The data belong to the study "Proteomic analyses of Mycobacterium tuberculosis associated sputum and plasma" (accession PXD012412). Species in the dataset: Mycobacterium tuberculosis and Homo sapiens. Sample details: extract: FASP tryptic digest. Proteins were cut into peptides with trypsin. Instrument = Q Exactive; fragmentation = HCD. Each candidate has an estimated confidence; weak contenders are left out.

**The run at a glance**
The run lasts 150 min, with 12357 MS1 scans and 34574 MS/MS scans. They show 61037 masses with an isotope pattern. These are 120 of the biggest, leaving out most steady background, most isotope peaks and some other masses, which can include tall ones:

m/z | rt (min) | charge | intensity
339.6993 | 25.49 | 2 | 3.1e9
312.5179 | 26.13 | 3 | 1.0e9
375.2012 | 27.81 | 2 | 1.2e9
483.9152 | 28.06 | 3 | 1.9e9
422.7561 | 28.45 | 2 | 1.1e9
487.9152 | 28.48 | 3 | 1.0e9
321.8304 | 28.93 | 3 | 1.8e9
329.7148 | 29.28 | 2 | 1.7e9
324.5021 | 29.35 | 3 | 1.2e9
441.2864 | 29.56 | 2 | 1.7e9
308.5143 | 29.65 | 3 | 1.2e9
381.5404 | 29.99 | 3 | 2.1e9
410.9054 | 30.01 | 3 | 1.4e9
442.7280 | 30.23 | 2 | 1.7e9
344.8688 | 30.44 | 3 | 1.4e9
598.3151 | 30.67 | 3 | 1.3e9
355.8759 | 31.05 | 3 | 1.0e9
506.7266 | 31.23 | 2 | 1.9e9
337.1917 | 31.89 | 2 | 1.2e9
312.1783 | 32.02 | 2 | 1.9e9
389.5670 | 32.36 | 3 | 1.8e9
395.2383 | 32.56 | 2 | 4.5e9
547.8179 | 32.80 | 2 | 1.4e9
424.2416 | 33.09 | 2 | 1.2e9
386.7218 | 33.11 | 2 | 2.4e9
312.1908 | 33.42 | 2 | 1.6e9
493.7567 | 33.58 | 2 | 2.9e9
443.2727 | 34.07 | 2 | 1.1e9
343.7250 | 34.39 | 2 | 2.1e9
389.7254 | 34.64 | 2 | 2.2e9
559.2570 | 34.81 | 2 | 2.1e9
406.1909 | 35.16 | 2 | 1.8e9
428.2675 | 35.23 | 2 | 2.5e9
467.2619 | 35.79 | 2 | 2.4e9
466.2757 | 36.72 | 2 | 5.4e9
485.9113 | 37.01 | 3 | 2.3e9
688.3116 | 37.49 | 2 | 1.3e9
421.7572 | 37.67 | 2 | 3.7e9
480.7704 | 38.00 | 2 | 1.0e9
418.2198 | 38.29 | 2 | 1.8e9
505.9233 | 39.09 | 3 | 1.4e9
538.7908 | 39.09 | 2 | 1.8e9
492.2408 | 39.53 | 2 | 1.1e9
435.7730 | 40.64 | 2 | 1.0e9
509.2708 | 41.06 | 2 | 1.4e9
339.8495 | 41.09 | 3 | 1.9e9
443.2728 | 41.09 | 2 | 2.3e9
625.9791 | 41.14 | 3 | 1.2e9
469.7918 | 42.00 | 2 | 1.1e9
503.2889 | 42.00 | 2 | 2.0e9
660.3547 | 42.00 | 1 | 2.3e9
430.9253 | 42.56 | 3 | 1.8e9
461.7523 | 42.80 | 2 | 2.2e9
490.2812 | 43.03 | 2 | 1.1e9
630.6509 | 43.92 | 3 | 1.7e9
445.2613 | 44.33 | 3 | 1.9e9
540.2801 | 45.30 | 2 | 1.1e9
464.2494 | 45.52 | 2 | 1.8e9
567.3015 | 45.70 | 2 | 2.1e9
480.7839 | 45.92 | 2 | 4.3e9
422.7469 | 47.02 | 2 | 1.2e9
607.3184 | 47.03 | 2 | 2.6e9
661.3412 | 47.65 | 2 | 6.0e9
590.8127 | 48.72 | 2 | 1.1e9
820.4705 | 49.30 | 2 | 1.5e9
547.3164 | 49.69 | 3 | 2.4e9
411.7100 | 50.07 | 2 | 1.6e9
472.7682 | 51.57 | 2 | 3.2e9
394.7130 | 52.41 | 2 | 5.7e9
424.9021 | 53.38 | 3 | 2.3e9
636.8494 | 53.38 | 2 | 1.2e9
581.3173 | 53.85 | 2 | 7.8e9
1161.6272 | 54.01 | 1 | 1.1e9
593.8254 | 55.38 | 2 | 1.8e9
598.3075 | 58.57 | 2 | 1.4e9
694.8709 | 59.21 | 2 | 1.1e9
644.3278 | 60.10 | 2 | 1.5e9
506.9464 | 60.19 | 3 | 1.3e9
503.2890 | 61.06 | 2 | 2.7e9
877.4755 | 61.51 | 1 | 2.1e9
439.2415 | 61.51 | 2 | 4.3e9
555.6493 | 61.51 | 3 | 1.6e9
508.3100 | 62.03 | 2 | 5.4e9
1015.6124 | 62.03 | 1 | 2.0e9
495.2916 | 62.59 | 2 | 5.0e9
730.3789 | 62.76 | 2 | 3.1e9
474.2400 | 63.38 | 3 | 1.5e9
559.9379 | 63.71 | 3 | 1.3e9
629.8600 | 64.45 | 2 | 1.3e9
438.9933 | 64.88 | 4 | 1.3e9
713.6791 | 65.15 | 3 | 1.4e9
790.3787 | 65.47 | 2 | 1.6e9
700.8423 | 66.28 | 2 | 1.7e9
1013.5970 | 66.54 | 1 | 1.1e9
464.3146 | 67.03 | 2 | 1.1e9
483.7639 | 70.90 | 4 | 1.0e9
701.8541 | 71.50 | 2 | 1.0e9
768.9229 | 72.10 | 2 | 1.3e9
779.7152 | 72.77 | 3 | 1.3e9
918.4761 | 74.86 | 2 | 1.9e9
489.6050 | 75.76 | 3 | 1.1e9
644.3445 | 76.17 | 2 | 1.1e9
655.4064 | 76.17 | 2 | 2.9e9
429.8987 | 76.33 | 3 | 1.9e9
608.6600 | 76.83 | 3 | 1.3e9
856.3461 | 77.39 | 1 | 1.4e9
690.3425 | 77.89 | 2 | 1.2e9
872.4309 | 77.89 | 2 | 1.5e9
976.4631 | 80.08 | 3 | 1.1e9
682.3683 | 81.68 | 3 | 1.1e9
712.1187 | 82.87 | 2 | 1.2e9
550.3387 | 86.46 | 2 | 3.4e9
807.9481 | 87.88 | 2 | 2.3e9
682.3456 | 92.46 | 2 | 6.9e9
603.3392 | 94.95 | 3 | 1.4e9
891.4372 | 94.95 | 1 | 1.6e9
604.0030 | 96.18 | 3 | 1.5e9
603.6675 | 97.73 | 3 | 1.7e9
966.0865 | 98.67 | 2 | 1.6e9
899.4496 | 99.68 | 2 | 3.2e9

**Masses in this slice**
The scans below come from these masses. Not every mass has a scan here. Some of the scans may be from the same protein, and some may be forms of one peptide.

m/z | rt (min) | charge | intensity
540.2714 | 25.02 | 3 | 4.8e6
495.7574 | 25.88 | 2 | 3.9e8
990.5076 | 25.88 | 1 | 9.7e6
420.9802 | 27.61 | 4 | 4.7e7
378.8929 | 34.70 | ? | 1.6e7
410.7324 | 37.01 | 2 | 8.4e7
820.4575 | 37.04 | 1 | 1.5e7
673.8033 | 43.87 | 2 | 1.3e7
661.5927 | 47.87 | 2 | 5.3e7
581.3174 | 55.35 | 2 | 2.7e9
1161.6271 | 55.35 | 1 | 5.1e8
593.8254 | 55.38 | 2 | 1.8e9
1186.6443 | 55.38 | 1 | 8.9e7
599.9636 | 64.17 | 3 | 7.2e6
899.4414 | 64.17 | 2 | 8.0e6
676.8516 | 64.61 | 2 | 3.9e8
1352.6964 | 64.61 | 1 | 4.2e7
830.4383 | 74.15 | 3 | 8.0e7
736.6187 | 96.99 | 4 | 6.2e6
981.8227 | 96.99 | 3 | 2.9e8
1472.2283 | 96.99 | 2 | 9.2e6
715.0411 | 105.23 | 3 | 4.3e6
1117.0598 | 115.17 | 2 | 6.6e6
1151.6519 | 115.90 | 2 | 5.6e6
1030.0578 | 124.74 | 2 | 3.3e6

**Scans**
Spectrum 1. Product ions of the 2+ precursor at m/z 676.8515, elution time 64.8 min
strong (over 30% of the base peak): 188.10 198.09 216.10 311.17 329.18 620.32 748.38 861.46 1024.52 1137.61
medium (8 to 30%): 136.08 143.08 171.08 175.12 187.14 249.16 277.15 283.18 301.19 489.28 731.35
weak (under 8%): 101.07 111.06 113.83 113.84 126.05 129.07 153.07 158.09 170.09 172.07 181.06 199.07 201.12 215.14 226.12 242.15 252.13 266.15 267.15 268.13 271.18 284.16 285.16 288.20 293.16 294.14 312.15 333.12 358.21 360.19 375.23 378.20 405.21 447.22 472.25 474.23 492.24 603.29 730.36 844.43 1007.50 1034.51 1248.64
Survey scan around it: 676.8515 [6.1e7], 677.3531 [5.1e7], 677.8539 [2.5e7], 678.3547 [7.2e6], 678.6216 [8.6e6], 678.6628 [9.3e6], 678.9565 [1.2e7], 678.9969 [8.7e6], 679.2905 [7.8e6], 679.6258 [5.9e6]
Assignments: {"y8": 1024.52, "y7": 861.46, "b2": 216.10, "y6": 748.38, "a2": 188.10, "y9": 1137.61, "b2-H2O": 198.09, "y5": 620.32, "b3-H2O": 311.17, "b3": 329.18, "immonium Y": 136.08, "y1": 175.12, "int LY-CO": 249.16, "y4": 489.28, "int LY": 277.15, "y6-NH3": 731.35, "a3": 301.19, "int TL-CO": 187.14, "y3": 375.23, "y8-NH3": 1007.50, "int LQ": 242.15, "int TL": 215.14, "y7-NH3": 844.43, "b4": 492.24, "y4-NH3": 472.25, "int YLQ": 405.21, "y2": 288.20, "y5-NH3": 603.29, "immonium Q": 101.07, "b3-NH3": 312.15, "b2-NH3": 199.07, "y6-H2O": 730.36, "y1-NH3": 158.09, "b4-H2O": 474.23, "y2-NH3": 271.18, "y3-NH3": 358.21, "int TLY": 378.20, "int SL": 201.12, "int TLY-H2O": 360.19, "int MNS": 333.12}
Rank 1: NTLYLQMNSLR
Confidence: 99%

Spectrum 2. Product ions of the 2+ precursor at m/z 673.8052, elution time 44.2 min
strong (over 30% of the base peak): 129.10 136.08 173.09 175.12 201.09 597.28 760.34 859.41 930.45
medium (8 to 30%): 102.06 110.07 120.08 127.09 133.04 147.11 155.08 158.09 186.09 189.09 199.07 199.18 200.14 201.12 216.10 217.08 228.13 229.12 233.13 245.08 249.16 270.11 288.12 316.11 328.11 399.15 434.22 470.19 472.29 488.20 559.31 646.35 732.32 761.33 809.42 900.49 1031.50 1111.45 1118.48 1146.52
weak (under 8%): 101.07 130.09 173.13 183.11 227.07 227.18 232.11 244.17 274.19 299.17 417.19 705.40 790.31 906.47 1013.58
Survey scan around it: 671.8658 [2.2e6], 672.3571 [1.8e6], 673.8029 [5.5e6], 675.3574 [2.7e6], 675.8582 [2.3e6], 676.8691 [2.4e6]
Assignments: {"y5": 760.34, "y6": 859.41, "immonium Y": 136.08, "a2": 173.09, "y1": 175.12, "y7": 930.45, "b2": 201.09, "y4": 597.28, "y9": 1146.52, "int DT": 217.08, "immonium E": 102.06, "y1-NH3": 158.09, "y8": 1031.50, "b3": 316.11, "b4-H2O": 399.15, "y3": 434.22, "int DT-H2O": 199.07, "a3": 288.12, "b7-H2O": 732.32, "immonium C(cam)": 133.04, "b5-H2O": 470.19, "b5": 488.20, "int ED": 245.08, "int DT-CO": 189.09, "int ED-H2O": 227.07, "y3-NH3": 417.19, "y2": 274.19}
Rank 1: AEDTAVYYC(cam)VR
Confidence: 99%

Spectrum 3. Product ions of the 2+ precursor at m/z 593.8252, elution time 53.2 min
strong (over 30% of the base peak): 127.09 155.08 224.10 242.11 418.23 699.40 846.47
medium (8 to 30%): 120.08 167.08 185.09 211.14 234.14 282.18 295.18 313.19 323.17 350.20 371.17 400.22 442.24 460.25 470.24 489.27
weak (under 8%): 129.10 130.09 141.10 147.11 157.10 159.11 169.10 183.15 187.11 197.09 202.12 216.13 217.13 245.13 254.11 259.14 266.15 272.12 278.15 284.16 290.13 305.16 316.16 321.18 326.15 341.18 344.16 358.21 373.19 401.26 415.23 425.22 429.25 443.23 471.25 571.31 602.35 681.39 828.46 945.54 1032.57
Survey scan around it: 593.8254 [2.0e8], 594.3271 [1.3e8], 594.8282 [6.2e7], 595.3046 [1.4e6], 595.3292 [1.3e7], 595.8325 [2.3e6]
Assignments: {"y4": 418.23, "y7": 699.40, "y8": 846.47, "b3-H2O": 224.10, "a2": 127.09, "b3": 242.11, "b2": 155.08, "y5": 489.27, "b4-H2O": 323.17, "a4": 313.19, "int PLA": 282.18, "y2": 234.14, "y4-H2O": 400.22, "int PS-H2O": 167.08, "immonium F": 120.08, "int PS": 185.09, "y7++": 350.20, "b5-H2O": 470.24, "int PL": 211.14, "y10": 1032.57, "y3": 321.18, "int FPLA": 429.25, "y6": 602.35, "int PSV-H2O": 266.15, "y1-H2O": 129.10, "int PL-CO": 183.15, "y5-H2O": 471.25, "int AP-CO": 141.10, "b4": 341.18, "int SV-CO": 159.11, "y9": 945.54, "y2-H2O": 216.13, "int PS-CO": 157.10, "int PSS-H2O": 254.11, "y1": 147.11, "int PSS": 272.12, "int FP": 245.13, "int FPL": 358.21, "y8-H2O": 828.46, "int PSV": 284.16, "y7-H2O": 681.39, "y1-NH3": 130.09, "int AP": 169.10, "int FP-CO": 217.13, "int SV": 187.11}
Rank 1: GPSVFPLAPSSK
Confidence: 99%

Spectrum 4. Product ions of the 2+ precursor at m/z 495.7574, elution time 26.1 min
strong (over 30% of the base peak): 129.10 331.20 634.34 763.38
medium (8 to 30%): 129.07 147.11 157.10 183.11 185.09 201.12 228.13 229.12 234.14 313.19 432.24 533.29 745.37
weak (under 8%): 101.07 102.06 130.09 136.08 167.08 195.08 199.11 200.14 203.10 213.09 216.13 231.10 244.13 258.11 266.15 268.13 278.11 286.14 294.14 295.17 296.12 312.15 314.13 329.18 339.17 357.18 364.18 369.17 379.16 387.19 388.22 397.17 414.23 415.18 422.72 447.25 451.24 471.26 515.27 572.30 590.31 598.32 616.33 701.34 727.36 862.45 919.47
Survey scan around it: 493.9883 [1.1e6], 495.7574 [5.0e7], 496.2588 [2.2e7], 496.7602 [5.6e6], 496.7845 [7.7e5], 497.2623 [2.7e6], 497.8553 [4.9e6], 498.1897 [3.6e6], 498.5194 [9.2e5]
Assignments: {"y3": 331.20, "y7": 763.38, "y6": 634.34, "y1-H2O": 129.10, "y7-H2O": 745.37, "b3": 228.13, "y4": 432.24, "int GV": 157.10, "y2": 234.14, "int VE-CO": 201.12, "y5": 533.29, "y1": 147.11, "int PS": 185.09, "int VE": 229.12, "b2": 129.07, "y3-H2O": 313.19, "y9": 919.47, "a3": 200.14, "int GVE": 286.14, "a2": 101.07, "int TT": 203.10, "y1-NH3": 130.09, "y8": 862.45, "y4-H2O": 414.23, "int ET-H2O": 213.09, "a4": 329.18, "immonium E": 102.06, "y2-H2O": 216.13, "y8-H2O++": 422.72, "b4": 357.18, "int GVE-H2O": 268.13, "int ET": 231.10, "y6-H2O": 616.33, "int TP": 199.11, "int GVET": 387.19, "int PS-H2O": 167.08, "b4-H2O": 339.17, "y9-H2O++": 451.24}
Rank 1: AGVETTTPSK
Confidence: 99%

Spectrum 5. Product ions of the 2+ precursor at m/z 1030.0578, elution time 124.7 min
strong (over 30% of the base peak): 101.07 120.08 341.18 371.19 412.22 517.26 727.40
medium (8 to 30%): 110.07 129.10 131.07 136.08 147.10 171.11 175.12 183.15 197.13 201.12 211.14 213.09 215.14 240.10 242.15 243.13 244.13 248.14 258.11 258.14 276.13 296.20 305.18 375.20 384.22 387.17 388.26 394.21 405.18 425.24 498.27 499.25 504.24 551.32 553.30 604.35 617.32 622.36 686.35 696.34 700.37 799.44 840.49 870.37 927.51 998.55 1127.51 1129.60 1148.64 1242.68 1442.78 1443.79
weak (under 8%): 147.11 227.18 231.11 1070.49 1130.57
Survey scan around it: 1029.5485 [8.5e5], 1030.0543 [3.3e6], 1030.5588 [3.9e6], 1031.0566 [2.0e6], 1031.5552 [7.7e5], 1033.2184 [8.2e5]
Assignments: {"y5": 517.26, "y7": 727.40, "int PDK": 341.18, "b3": 371.19, "int PDKA": 412.22, "immonium F": 120.08, "immonium Q": 101.07, "int QF": 276.13, "a2": 215.14, "int PLPDKA": 622.36, "y12": 1242.68, "b2": 243.13, "y14 isotope": 1443.79, "y14": 1442.78, "y3": 305.18, "int PLPDK": 551.32, "int QF-CO": 248.14, "y11": 1129.60, "int IP": 211.14, "int QFV": 375.20, "b5": 617.32, "int PD": 213.09, "y10": 998.55, "y8": 840.49, "b7-H2O": 799.44, "int EQ-H2O": 240.10, "int EQF-H2O": 387.17, "int IP-CO": 183.15, "int DK": 244.13, "b6-H2O": 686.35, "int EQF": 405.18, "y9": 927.51, "y5-H2O": 499.25, "int EQFV": 504.24, "int SI": 201.12, "int EQ": 258.11, "int IL": 227.18}
Rank 1: LEQFVSILMASIPLPDKAS
Confidence: 99%

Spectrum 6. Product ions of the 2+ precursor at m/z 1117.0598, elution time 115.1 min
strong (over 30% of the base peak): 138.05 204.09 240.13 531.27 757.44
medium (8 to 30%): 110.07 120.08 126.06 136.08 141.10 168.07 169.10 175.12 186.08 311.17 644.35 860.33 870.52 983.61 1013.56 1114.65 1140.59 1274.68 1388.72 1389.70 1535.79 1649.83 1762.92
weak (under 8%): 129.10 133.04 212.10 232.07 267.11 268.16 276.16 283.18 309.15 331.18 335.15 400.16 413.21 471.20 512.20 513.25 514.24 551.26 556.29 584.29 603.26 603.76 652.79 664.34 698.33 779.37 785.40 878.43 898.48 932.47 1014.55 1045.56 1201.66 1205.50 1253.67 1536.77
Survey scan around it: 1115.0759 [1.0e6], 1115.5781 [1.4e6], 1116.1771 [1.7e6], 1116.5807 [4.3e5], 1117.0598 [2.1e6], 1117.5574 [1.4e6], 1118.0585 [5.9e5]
Assignments: {"y4": 531.27, "y6": 757.44, "b3": 240.13, "y5": 644.35, "b2": 169.10, "y11": 1388.72, "y13": 1649.83, "y7": 870.52, "y12": 1535.79, "a2": 141.10, "y1": 175.12, "b4": 311.17, "y9": 1114.65, "y10": 1274.68, "immonium F": 120.08, "y8": 983.61, "y14": 1762.92, "int PAAC(cam)": 400.16, "b7": 698.33, "y2": 335.15, "int PAAC(cam)L": 513.25, "a6": 556.29, "y4-NH3": 514.24, "int AC(cam)": 232.07, "b5": 471.20, "b6": 584.29, "immonium C(cam)": 133.04, "a4": 283.18}
Rank 1: APAAC(cam)LNFNC(cam)MLILLPVC(cam)R
Confidence: 99%

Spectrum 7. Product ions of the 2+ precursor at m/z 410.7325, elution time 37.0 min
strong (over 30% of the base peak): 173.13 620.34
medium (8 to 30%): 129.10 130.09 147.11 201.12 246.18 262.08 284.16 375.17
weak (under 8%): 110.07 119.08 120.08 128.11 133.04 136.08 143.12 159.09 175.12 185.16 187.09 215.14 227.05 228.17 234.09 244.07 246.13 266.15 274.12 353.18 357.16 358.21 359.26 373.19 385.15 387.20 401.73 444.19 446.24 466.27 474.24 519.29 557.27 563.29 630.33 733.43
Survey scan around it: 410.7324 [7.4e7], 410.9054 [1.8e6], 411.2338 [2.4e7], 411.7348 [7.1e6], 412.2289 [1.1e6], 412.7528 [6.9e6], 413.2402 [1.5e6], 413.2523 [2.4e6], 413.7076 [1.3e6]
Assignments: {"a2": 173.13, "y5": 620.34, "int LTC(cam)": 375.17, "int TC(cam)": 262.08, "y1": 147.11, "b3-H2O": 284.16, "b2": 201.12, "y1-H2O": 129.10, "y2": 246.18, "y1-NH3": 130.09, "y4": 519.29, "y3": 359.26, "int C(cam)L": 274.12, "int TC(cam)LV": 474.24, "int C(cam)L-CO": 246.13, "precursor-H2O++": 401.73, "int C(cam)LV": 373.19, "int LTC(cam)-H2O": 357.16, "b5-H2O": 557.27, "y6": 733.43, "int TC(cam)-CO": 234.09, "y2-H2O": 228.17, "b4-H2O": 444.19, "immonium C(cam)": 133.04, "int TC(cam)-H2O": 244.07, "y6-H2O++": 358.21, "int LT": 215.14}
Rank 1: SLTC(cam)LVK
Confidence: 99%

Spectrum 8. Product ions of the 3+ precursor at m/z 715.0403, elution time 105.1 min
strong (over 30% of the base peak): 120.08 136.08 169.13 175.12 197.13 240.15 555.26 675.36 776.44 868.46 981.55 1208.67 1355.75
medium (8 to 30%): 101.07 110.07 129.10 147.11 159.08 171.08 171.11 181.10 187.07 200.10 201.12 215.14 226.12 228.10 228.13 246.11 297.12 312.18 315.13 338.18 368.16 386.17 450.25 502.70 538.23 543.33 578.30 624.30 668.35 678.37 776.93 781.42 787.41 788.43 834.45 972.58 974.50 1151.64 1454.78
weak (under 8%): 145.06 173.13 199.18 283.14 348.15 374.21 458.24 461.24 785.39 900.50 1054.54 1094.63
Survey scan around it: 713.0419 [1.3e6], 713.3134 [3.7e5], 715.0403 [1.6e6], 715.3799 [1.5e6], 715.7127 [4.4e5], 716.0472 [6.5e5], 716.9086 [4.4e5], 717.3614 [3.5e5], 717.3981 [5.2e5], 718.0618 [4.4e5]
Assignments: {"y7": 868.46, "y8": 981.55, "immonium F": 120.08, "int PV-CO": 169.13, "y11": 1208.67, "y12": 1355.75, "y1": 175.12, "int PV": 197.13, "y4": 555.26, "y14++": 776.44, "b3-H2O": 228.10, "y2": 312.18, "y5": 668.35, "immonium H": 110.07, "y6": 781.42, "y10": 1151.64, "b3": 246.11, "int GT": 159.08, "int GI": 171.11, "int LS": 201.12, "y12++": 678.37, "b4-H2O": 315.13, "b5-H2O": 386.17, "y4-NH3": 538.23, "int IN": 228.13, "int LS-CO": 173.13, "y9": 1094.63, "int PVFGG": 458.24, "b2": 145.06}
Rank 1: SGTSASTPVFGGILSLINEHR
Confidence: 99%

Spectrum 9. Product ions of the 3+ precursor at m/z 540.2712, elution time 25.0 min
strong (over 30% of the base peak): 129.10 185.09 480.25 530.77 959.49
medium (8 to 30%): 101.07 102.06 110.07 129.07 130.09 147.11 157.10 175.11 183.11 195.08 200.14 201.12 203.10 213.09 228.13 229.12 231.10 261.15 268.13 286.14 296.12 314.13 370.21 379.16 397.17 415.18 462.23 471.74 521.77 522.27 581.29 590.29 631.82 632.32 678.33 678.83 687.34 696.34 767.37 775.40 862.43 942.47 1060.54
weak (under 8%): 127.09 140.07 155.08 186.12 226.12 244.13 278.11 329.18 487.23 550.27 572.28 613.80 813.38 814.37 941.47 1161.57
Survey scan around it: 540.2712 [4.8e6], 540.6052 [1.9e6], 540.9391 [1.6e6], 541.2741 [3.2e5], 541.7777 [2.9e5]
Compared with scan 4, this peptide measures about 628.29 Da heavier. Shared peaks include scan 4's b2, b3 and y1. Moved by the same mass: scan 4's y2 to 862.43 (y7 here), y3 to 959.49 (y8 here), y4 to 1060.54 (y9 here), y5 to 1161.57 (y10 here).
Assignments: {"y8": 959.49, "y8++": 480.25, "y1-H2O": 129.10, "int PS": 185.09, "y9++": 530.77, "int GV": 157.10, "b3": 228.13, "int TT": 203.10, "y11++ isotope": 632.32, "int VE-CO": 201.12, "y11++": 631.82, "y12++": 696.34, "b2": 129.07, "y12-H2O++": 687.34, "int GVE": 286.14, "y4": 462.23, "int VE": 229.12, "int TT-CO": 175.11, "y1-NH3": 130.09, "y8-NH3": 942.47, "int ET-H2O": 213.09, "y9": 1060.54, "y1": 147.11, "y5": 590.29, "immonium E": 102.06, "y7": 862.43, "int GVE-H2O": 268.13, "y10++": 581.29, "a2": 101.07, "y2": 261.15, "int PSK(cam)": 370.21, "y8-NH3++": 471.74, "y6": 775.40, "int ET": 231.10, "a3": 200.14, "y9-H2O++": 521.77, "y2-NH3": 244.13, "y8-H2O": 941.47, "y10": 1161.57, "y5-H2O": 572.28, "b12-H2O++": 613.80}
Rank 1: AGVETTTPSK(cam)QSNNK
Confidence: 90%

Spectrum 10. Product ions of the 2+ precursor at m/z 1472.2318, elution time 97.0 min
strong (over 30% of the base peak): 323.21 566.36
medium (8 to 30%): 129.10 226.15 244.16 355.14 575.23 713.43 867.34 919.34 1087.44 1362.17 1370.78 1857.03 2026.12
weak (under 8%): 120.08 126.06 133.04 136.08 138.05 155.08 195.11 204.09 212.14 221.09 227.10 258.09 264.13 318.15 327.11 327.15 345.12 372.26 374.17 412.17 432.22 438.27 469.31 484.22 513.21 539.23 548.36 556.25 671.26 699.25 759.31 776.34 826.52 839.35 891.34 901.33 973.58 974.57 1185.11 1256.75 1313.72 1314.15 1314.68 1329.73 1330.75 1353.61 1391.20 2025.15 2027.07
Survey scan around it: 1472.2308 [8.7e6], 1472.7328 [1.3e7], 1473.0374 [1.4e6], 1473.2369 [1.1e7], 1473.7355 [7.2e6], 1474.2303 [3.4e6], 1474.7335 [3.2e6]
Assignments: {"y5": 566.36, "int PPK": 323.21, "y25++": 1362.17, "y2-H2O": 226.15, "int PPC(cam)": 355.14, "b5": 575.23, "b8": 919.34, "y13": 1370.78, "y6": 713.43, "y17": 1857.03, "y2": 244.16, "y1-H2O": 129.10, "b10": 1087.44, "int PPC(cam)PSC(cam)": 699.25, "y19": 2025.15, "y4": 469.31, "y8": 973.58, "int GPPC(cam)": 412.17, "int GP": 155.08, "y11": 1256.75, "immonium F": 120.08, "int PC(cam)": 258.09, "int PPC(cam)PS": 539.23, "y22++": 1185.11, "immonium C(cam)": 133.04, "int PSC(cam)PA": 513.21, "immonium Y": 136.08, "int PP": 195.11, "y7": 826.52, "int C(cam)PS-H2O": 327.11, "b7": 759.31, "int PE": 227.10, "b3": 318.15, "int PEF": 374.17, "y3": 372.26, "int C(cam)PS": 345.12, "b8-H2O": 901.33, "b2": 221.09}
Rank 1: YGPPC(cam)PSC(cam)PAPEFLGGPSVFLFPPKPK
Confidence: 99%

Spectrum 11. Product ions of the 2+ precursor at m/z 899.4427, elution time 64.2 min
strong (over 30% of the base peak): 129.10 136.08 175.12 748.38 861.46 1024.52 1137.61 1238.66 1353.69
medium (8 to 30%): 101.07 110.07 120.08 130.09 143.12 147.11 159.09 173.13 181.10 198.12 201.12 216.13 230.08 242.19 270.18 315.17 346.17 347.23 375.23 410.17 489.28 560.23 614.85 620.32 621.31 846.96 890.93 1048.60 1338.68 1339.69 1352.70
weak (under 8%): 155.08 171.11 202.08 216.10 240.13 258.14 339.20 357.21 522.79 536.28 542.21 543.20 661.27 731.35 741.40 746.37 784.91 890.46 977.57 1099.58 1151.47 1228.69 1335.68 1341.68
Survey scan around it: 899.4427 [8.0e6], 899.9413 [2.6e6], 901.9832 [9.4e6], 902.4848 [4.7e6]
Compared with scan 1, this peptide measures about 445.18 Da heavier. Shared peaks include that scan's y1, y3, y4, y5, y6, y7, y8 and y9. Moved by the same mass: that scan's b2 to 661.27 (b6 here).
Assignments: {"y8": 1024.52, "y7": 861.46, "y11": 1353.69, "y1": 175.12, "y10": 1238.66, "y6": 748.38, "y9": 1137.61, "immonium Y": 136.08, "int SK": 216.13, "y5": 620.32, "precursor-NH3++": 890.93, "int SL": 201.12, "b5": 560.23, "b2": 230.08, "y4": 489.28, "int SK-H2O": 198.12, "int SL-CO": 173.13, "immonium Q": 101.07, "y3": 375.23, "int NSL": 315.17, "y6-NH3": 731.35, "a2": 202.08, "y11-H2O": 1335.68, "b5-NH3": 543.20, "y12++": 741.40, "y13++": 784.91, "b6": 661.27, "b5-H2O": 542.21}
Rank 1: DNSKN(deam)TLYLQMNSLR
Confidence: 98%

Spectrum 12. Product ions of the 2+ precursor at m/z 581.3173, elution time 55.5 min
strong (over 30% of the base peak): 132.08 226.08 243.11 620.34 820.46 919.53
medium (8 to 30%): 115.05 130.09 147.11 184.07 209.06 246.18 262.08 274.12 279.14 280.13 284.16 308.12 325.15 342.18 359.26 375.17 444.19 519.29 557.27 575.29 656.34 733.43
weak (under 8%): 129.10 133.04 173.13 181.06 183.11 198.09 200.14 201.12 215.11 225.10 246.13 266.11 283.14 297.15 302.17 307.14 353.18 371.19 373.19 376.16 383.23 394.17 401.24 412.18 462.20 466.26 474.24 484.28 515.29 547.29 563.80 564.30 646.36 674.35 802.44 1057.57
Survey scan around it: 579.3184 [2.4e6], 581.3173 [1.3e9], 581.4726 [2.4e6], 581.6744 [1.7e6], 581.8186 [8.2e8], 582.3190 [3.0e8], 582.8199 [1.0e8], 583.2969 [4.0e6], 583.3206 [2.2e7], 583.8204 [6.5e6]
Compared with scan 7, the neutral mass is about 341.17 Da heavier. Recurring here: scan 7's y1, y2, y3, y4, y5 and y6.
Assignments: {"b2": 243.11, "y7": 820.46, "b2-NH3": 226.08, "y8": 919.53, "y5": 620.34, "b3": 342.18, "y1": 147.11, "y4": 519.29, "y6": 733.43, "int LTC(cam)": 375.17, "y2": 246.18, "y3": 359.26, "y1-NH3": 130.09, "b3-NH3": 325.15, "int SLT-H2O": 284.16, "int TC(cam)": 262.08, "int C(cam)L": 274.12, "int C(cam)LV": 373.19, "int TC(cam)LV": 474.24, "y1-H2O": 129.10, "int SLTC(cam)": 462.20, "a2": 215.11, "int SL-CO": 173.13, "int SL-H2O": 183.11, "int SL": 201.12, "y9-H2O++": 515.29, "immonium C(cam)": 133.04, "int C(cam)L-CO": 246.13, "b2-H2O": 225.10, "int SLT": 302.17, "b4-NH3": 412.18, "int VSLT": 401.24}
Rank 1: NQVSLTC(cam)LVK
Confidence: 99%

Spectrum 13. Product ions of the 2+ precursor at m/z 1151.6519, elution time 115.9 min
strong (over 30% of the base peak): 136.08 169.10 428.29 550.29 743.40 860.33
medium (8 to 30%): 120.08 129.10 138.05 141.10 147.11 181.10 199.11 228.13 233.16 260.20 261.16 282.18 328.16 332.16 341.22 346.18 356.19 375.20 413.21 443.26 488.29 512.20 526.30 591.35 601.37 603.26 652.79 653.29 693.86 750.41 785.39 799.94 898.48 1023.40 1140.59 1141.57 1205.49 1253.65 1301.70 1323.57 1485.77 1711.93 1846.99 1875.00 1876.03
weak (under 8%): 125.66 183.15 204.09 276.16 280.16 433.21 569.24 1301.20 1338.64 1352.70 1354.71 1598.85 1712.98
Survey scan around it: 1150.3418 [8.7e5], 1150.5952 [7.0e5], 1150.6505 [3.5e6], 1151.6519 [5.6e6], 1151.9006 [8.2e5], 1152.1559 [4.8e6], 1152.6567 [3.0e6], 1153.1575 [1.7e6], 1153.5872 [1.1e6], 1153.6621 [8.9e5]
Assignments: {"immonium Y": 136.08, "y1-H2O": 129.10, "b4": 488.29, "b5": 601.37, "y2": 261.16, "y1": 147.11, "y3": 375.20}
Rank 1: VKPYLPQIC(cam)GTVLWRLNNK as its M+3 isotope
Confidence: 45%
Lower-ranked matches: VPISLSIDRLEFDLLYPAIK (confidence 15%)

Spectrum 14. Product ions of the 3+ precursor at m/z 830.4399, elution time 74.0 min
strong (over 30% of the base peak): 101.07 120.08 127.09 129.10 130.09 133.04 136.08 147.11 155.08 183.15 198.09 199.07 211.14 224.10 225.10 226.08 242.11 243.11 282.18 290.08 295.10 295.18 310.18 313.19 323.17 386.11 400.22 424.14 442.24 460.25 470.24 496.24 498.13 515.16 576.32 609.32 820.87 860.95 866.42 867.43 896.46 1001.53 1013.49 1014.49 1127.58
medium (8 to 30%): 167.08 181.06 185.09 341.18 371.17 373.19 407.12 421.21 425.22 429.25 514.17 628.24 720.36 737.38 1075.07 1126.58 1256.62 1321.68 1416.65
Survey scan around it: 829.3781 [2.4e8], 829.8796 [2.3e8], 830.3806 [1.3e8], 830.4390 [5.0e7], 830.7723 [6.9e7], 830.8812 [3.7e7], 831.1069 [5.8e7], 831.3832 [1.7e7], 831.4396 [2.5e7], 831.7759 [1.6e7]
Compared with scan 3, this peptide measures about 1302.66 Da heavier. Shared peaks include scan 3's b2, b3, b4 and y1. Moved by the same mass, divided by the ion's charge: scan 3's y7++ to 1001.53 (y21++ here).
Assignments: {"y18++": 860.95, "y21++": 1001.53, "b3-H2O": 224.10, "y1": 147.11, "y1-H2O": 129.10, "b3": 242.11, "b4-H2O": 323.17, "immonium C(cam)": 133.04, "int PLA": 282.18, "b2": 155.08, "b5-H2O": 470.24, "a4": 313.19, "immonium F": 120.08, "a2": 127.09, "y19++": 896.46, "y1-NH3": 130.09, "y5": 576.32, "int PSSK": 400.22, "y22++": 1075.07, "y14": 1321.68, "b4": 341.18, "int FPLA": 429.25}
Rank 1: GPSVFPLAPSSKSTSGGTAALGC(cam)LVK
Confidence: 90%
Likely co-fragmented peptide: QNC(cam)ELFEQLGEYK, 2+, precursor 829.38. Ions: b2 243.11, y2 310.18, y4 496.24, y5 609.32, y6 737.38, y7 866.42, y8 1013.49, y9 1126.58

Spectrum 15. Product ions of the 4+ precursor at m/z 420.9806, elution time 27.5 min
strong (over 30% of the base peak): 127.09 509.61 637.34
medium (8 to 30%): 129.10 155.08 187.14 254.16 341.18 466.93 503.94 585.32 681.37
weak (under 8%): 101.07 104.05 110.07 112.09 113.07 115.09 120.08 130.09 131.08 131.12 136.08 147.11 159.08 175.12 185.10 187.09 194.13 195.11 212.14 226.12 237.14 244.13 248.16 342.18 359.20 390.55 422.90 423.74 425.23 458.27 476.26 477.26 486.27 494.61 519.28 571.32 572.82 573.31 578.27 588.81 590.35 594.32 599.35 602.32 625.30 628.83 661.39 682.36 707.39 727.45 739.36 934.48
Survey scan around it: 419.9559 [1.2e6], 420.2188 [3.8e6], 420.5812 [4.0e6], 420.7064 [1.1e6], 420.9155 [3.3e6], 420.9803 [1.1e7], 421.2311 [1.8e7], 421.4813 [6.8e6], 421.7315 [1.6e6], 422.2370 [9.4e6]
Assignments: no ion series assigned
Rank 1: not identified

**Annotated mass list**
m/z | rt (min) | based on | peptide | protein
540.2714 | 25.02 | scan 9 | AGVETTTPSK(cam)QSNNK | IGLC2 (or a close relative)
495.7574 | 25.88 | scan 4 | AGVETTTPSK | IGLC2 (or a close relative)
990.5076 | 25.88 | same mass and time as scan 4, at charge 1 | AGVETTTPSK | IGLC2 (or a close relative)
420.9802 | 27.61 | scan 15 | unlabelled | -
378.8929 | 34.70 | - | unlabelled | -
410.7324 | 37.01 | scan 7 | SLTC(cam)LVK | Immunoglobulin gamma-1 heavy chain (P0DOX5) (or a close relative)
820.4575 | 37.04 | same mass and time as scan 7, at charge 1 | SLTC(cam)LVK | Immunoglobulin gamma-1 heavy chain (P0DOX5) (or a close relative)
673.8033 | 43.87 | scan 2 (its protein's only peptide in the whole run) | AEDTAVYYC(cam)VR | IGHV3-35 (rests on one peptide)
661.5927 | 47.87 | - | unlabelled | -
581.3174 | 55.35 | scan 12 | NQVSLTC(cam)LVK | Immunoglobulin gamma-1 heavy chain (P0DOX5) (or a close relative)
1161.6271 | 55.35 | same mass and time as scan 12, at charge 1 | NQVSLTC(cam)LVK | Immunoglobulin gamma-1 heavy chain (P0DOX5) (or a close relative)
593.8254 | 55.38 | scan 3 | GPSVFPLAPSSK | Immunoglobulin gamma-1 heavy chain (P0DOX5) (or a close relative)
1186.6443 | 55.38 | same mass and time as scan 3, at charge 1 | GPSVFPLAPSSK | Immunoglobulin gamma-1 heavy chain (P0DOX5) (or a close relative)
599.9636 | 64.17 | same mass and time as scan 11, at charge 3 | DNSKN(deam)TLYLQMNSLR | IGHV3-30-3 (or a close relative)
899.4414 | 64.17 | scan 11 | DNSKN(deam)TLYLQMNSLR | IGHV3-30-3 (or a close relative)
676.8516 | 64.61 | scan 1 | NTLYLQMNSLR | IGHV3-30-3 (or a close relative)
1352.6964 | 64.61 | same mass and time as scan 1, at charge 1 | NTLYLQMNSLR | IGHV3-30-3 (or a close relative)
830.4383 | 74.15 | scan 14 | GPSVFPLAPSSKSTSGGTAALGC(cam)LVK | Immunoglobulin gamma-1 heavy chain (P0DOX5) (or a close relative)
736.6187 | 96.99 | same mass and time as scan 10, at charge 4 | YGPPC(cam)PSC(cam)PAPEFLGGPSVFLFPPKPK | IGHG4
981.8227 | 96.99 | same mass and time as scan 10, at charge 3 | YGPPC(cam)PSC(cam)PAPEFLGGPSVFLFPPKPK | IGHG4
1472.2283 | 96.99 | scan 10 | YGPPC(cam)PSC(cam)PAPEFLGGPSVFLFPPKPK | IGHG4
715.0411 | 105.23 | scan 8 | SGTSASTPVFGGILSLINEHR | TPP1
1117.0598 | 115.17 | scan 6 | APAAC(cam)LNFNC(cam)MLILLPVC(cam)R | CYBB
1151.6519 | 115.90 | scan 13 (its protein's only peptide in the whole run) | VKPYLPQIC(cam)GTVLWRLNNK as its M+3 isotope (only a guess) | SF3B1, if the peptide is right (rests on one peptide)
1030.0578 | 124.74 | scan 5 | LEQFVSILMASIPLPDKAS | PNP

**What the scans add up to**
- Scans 1 and 11: 2 peptides of Immunoglobulin heavy variable 3-30-3 (IGHV3-30-3, P0DP02). These scans cover residues 92-106 of its 117 residues. Each could also come from a close relative.
- Scans 3, 7, 12 and 14: 4 peptides of Immunoglobulin gamma-1 heavy chain (P0DOX5). These scans cover residues 124-149 and 363-372 of its 449 residues. Each could also come from a close relative.
- Scans 4 and 9: 2 peptides of Immunoglobulin lambda constant 2 (IGLC2, P0DOY2). These scans cover residues 51-65 of its 106 residues. Each could also come from a close relative.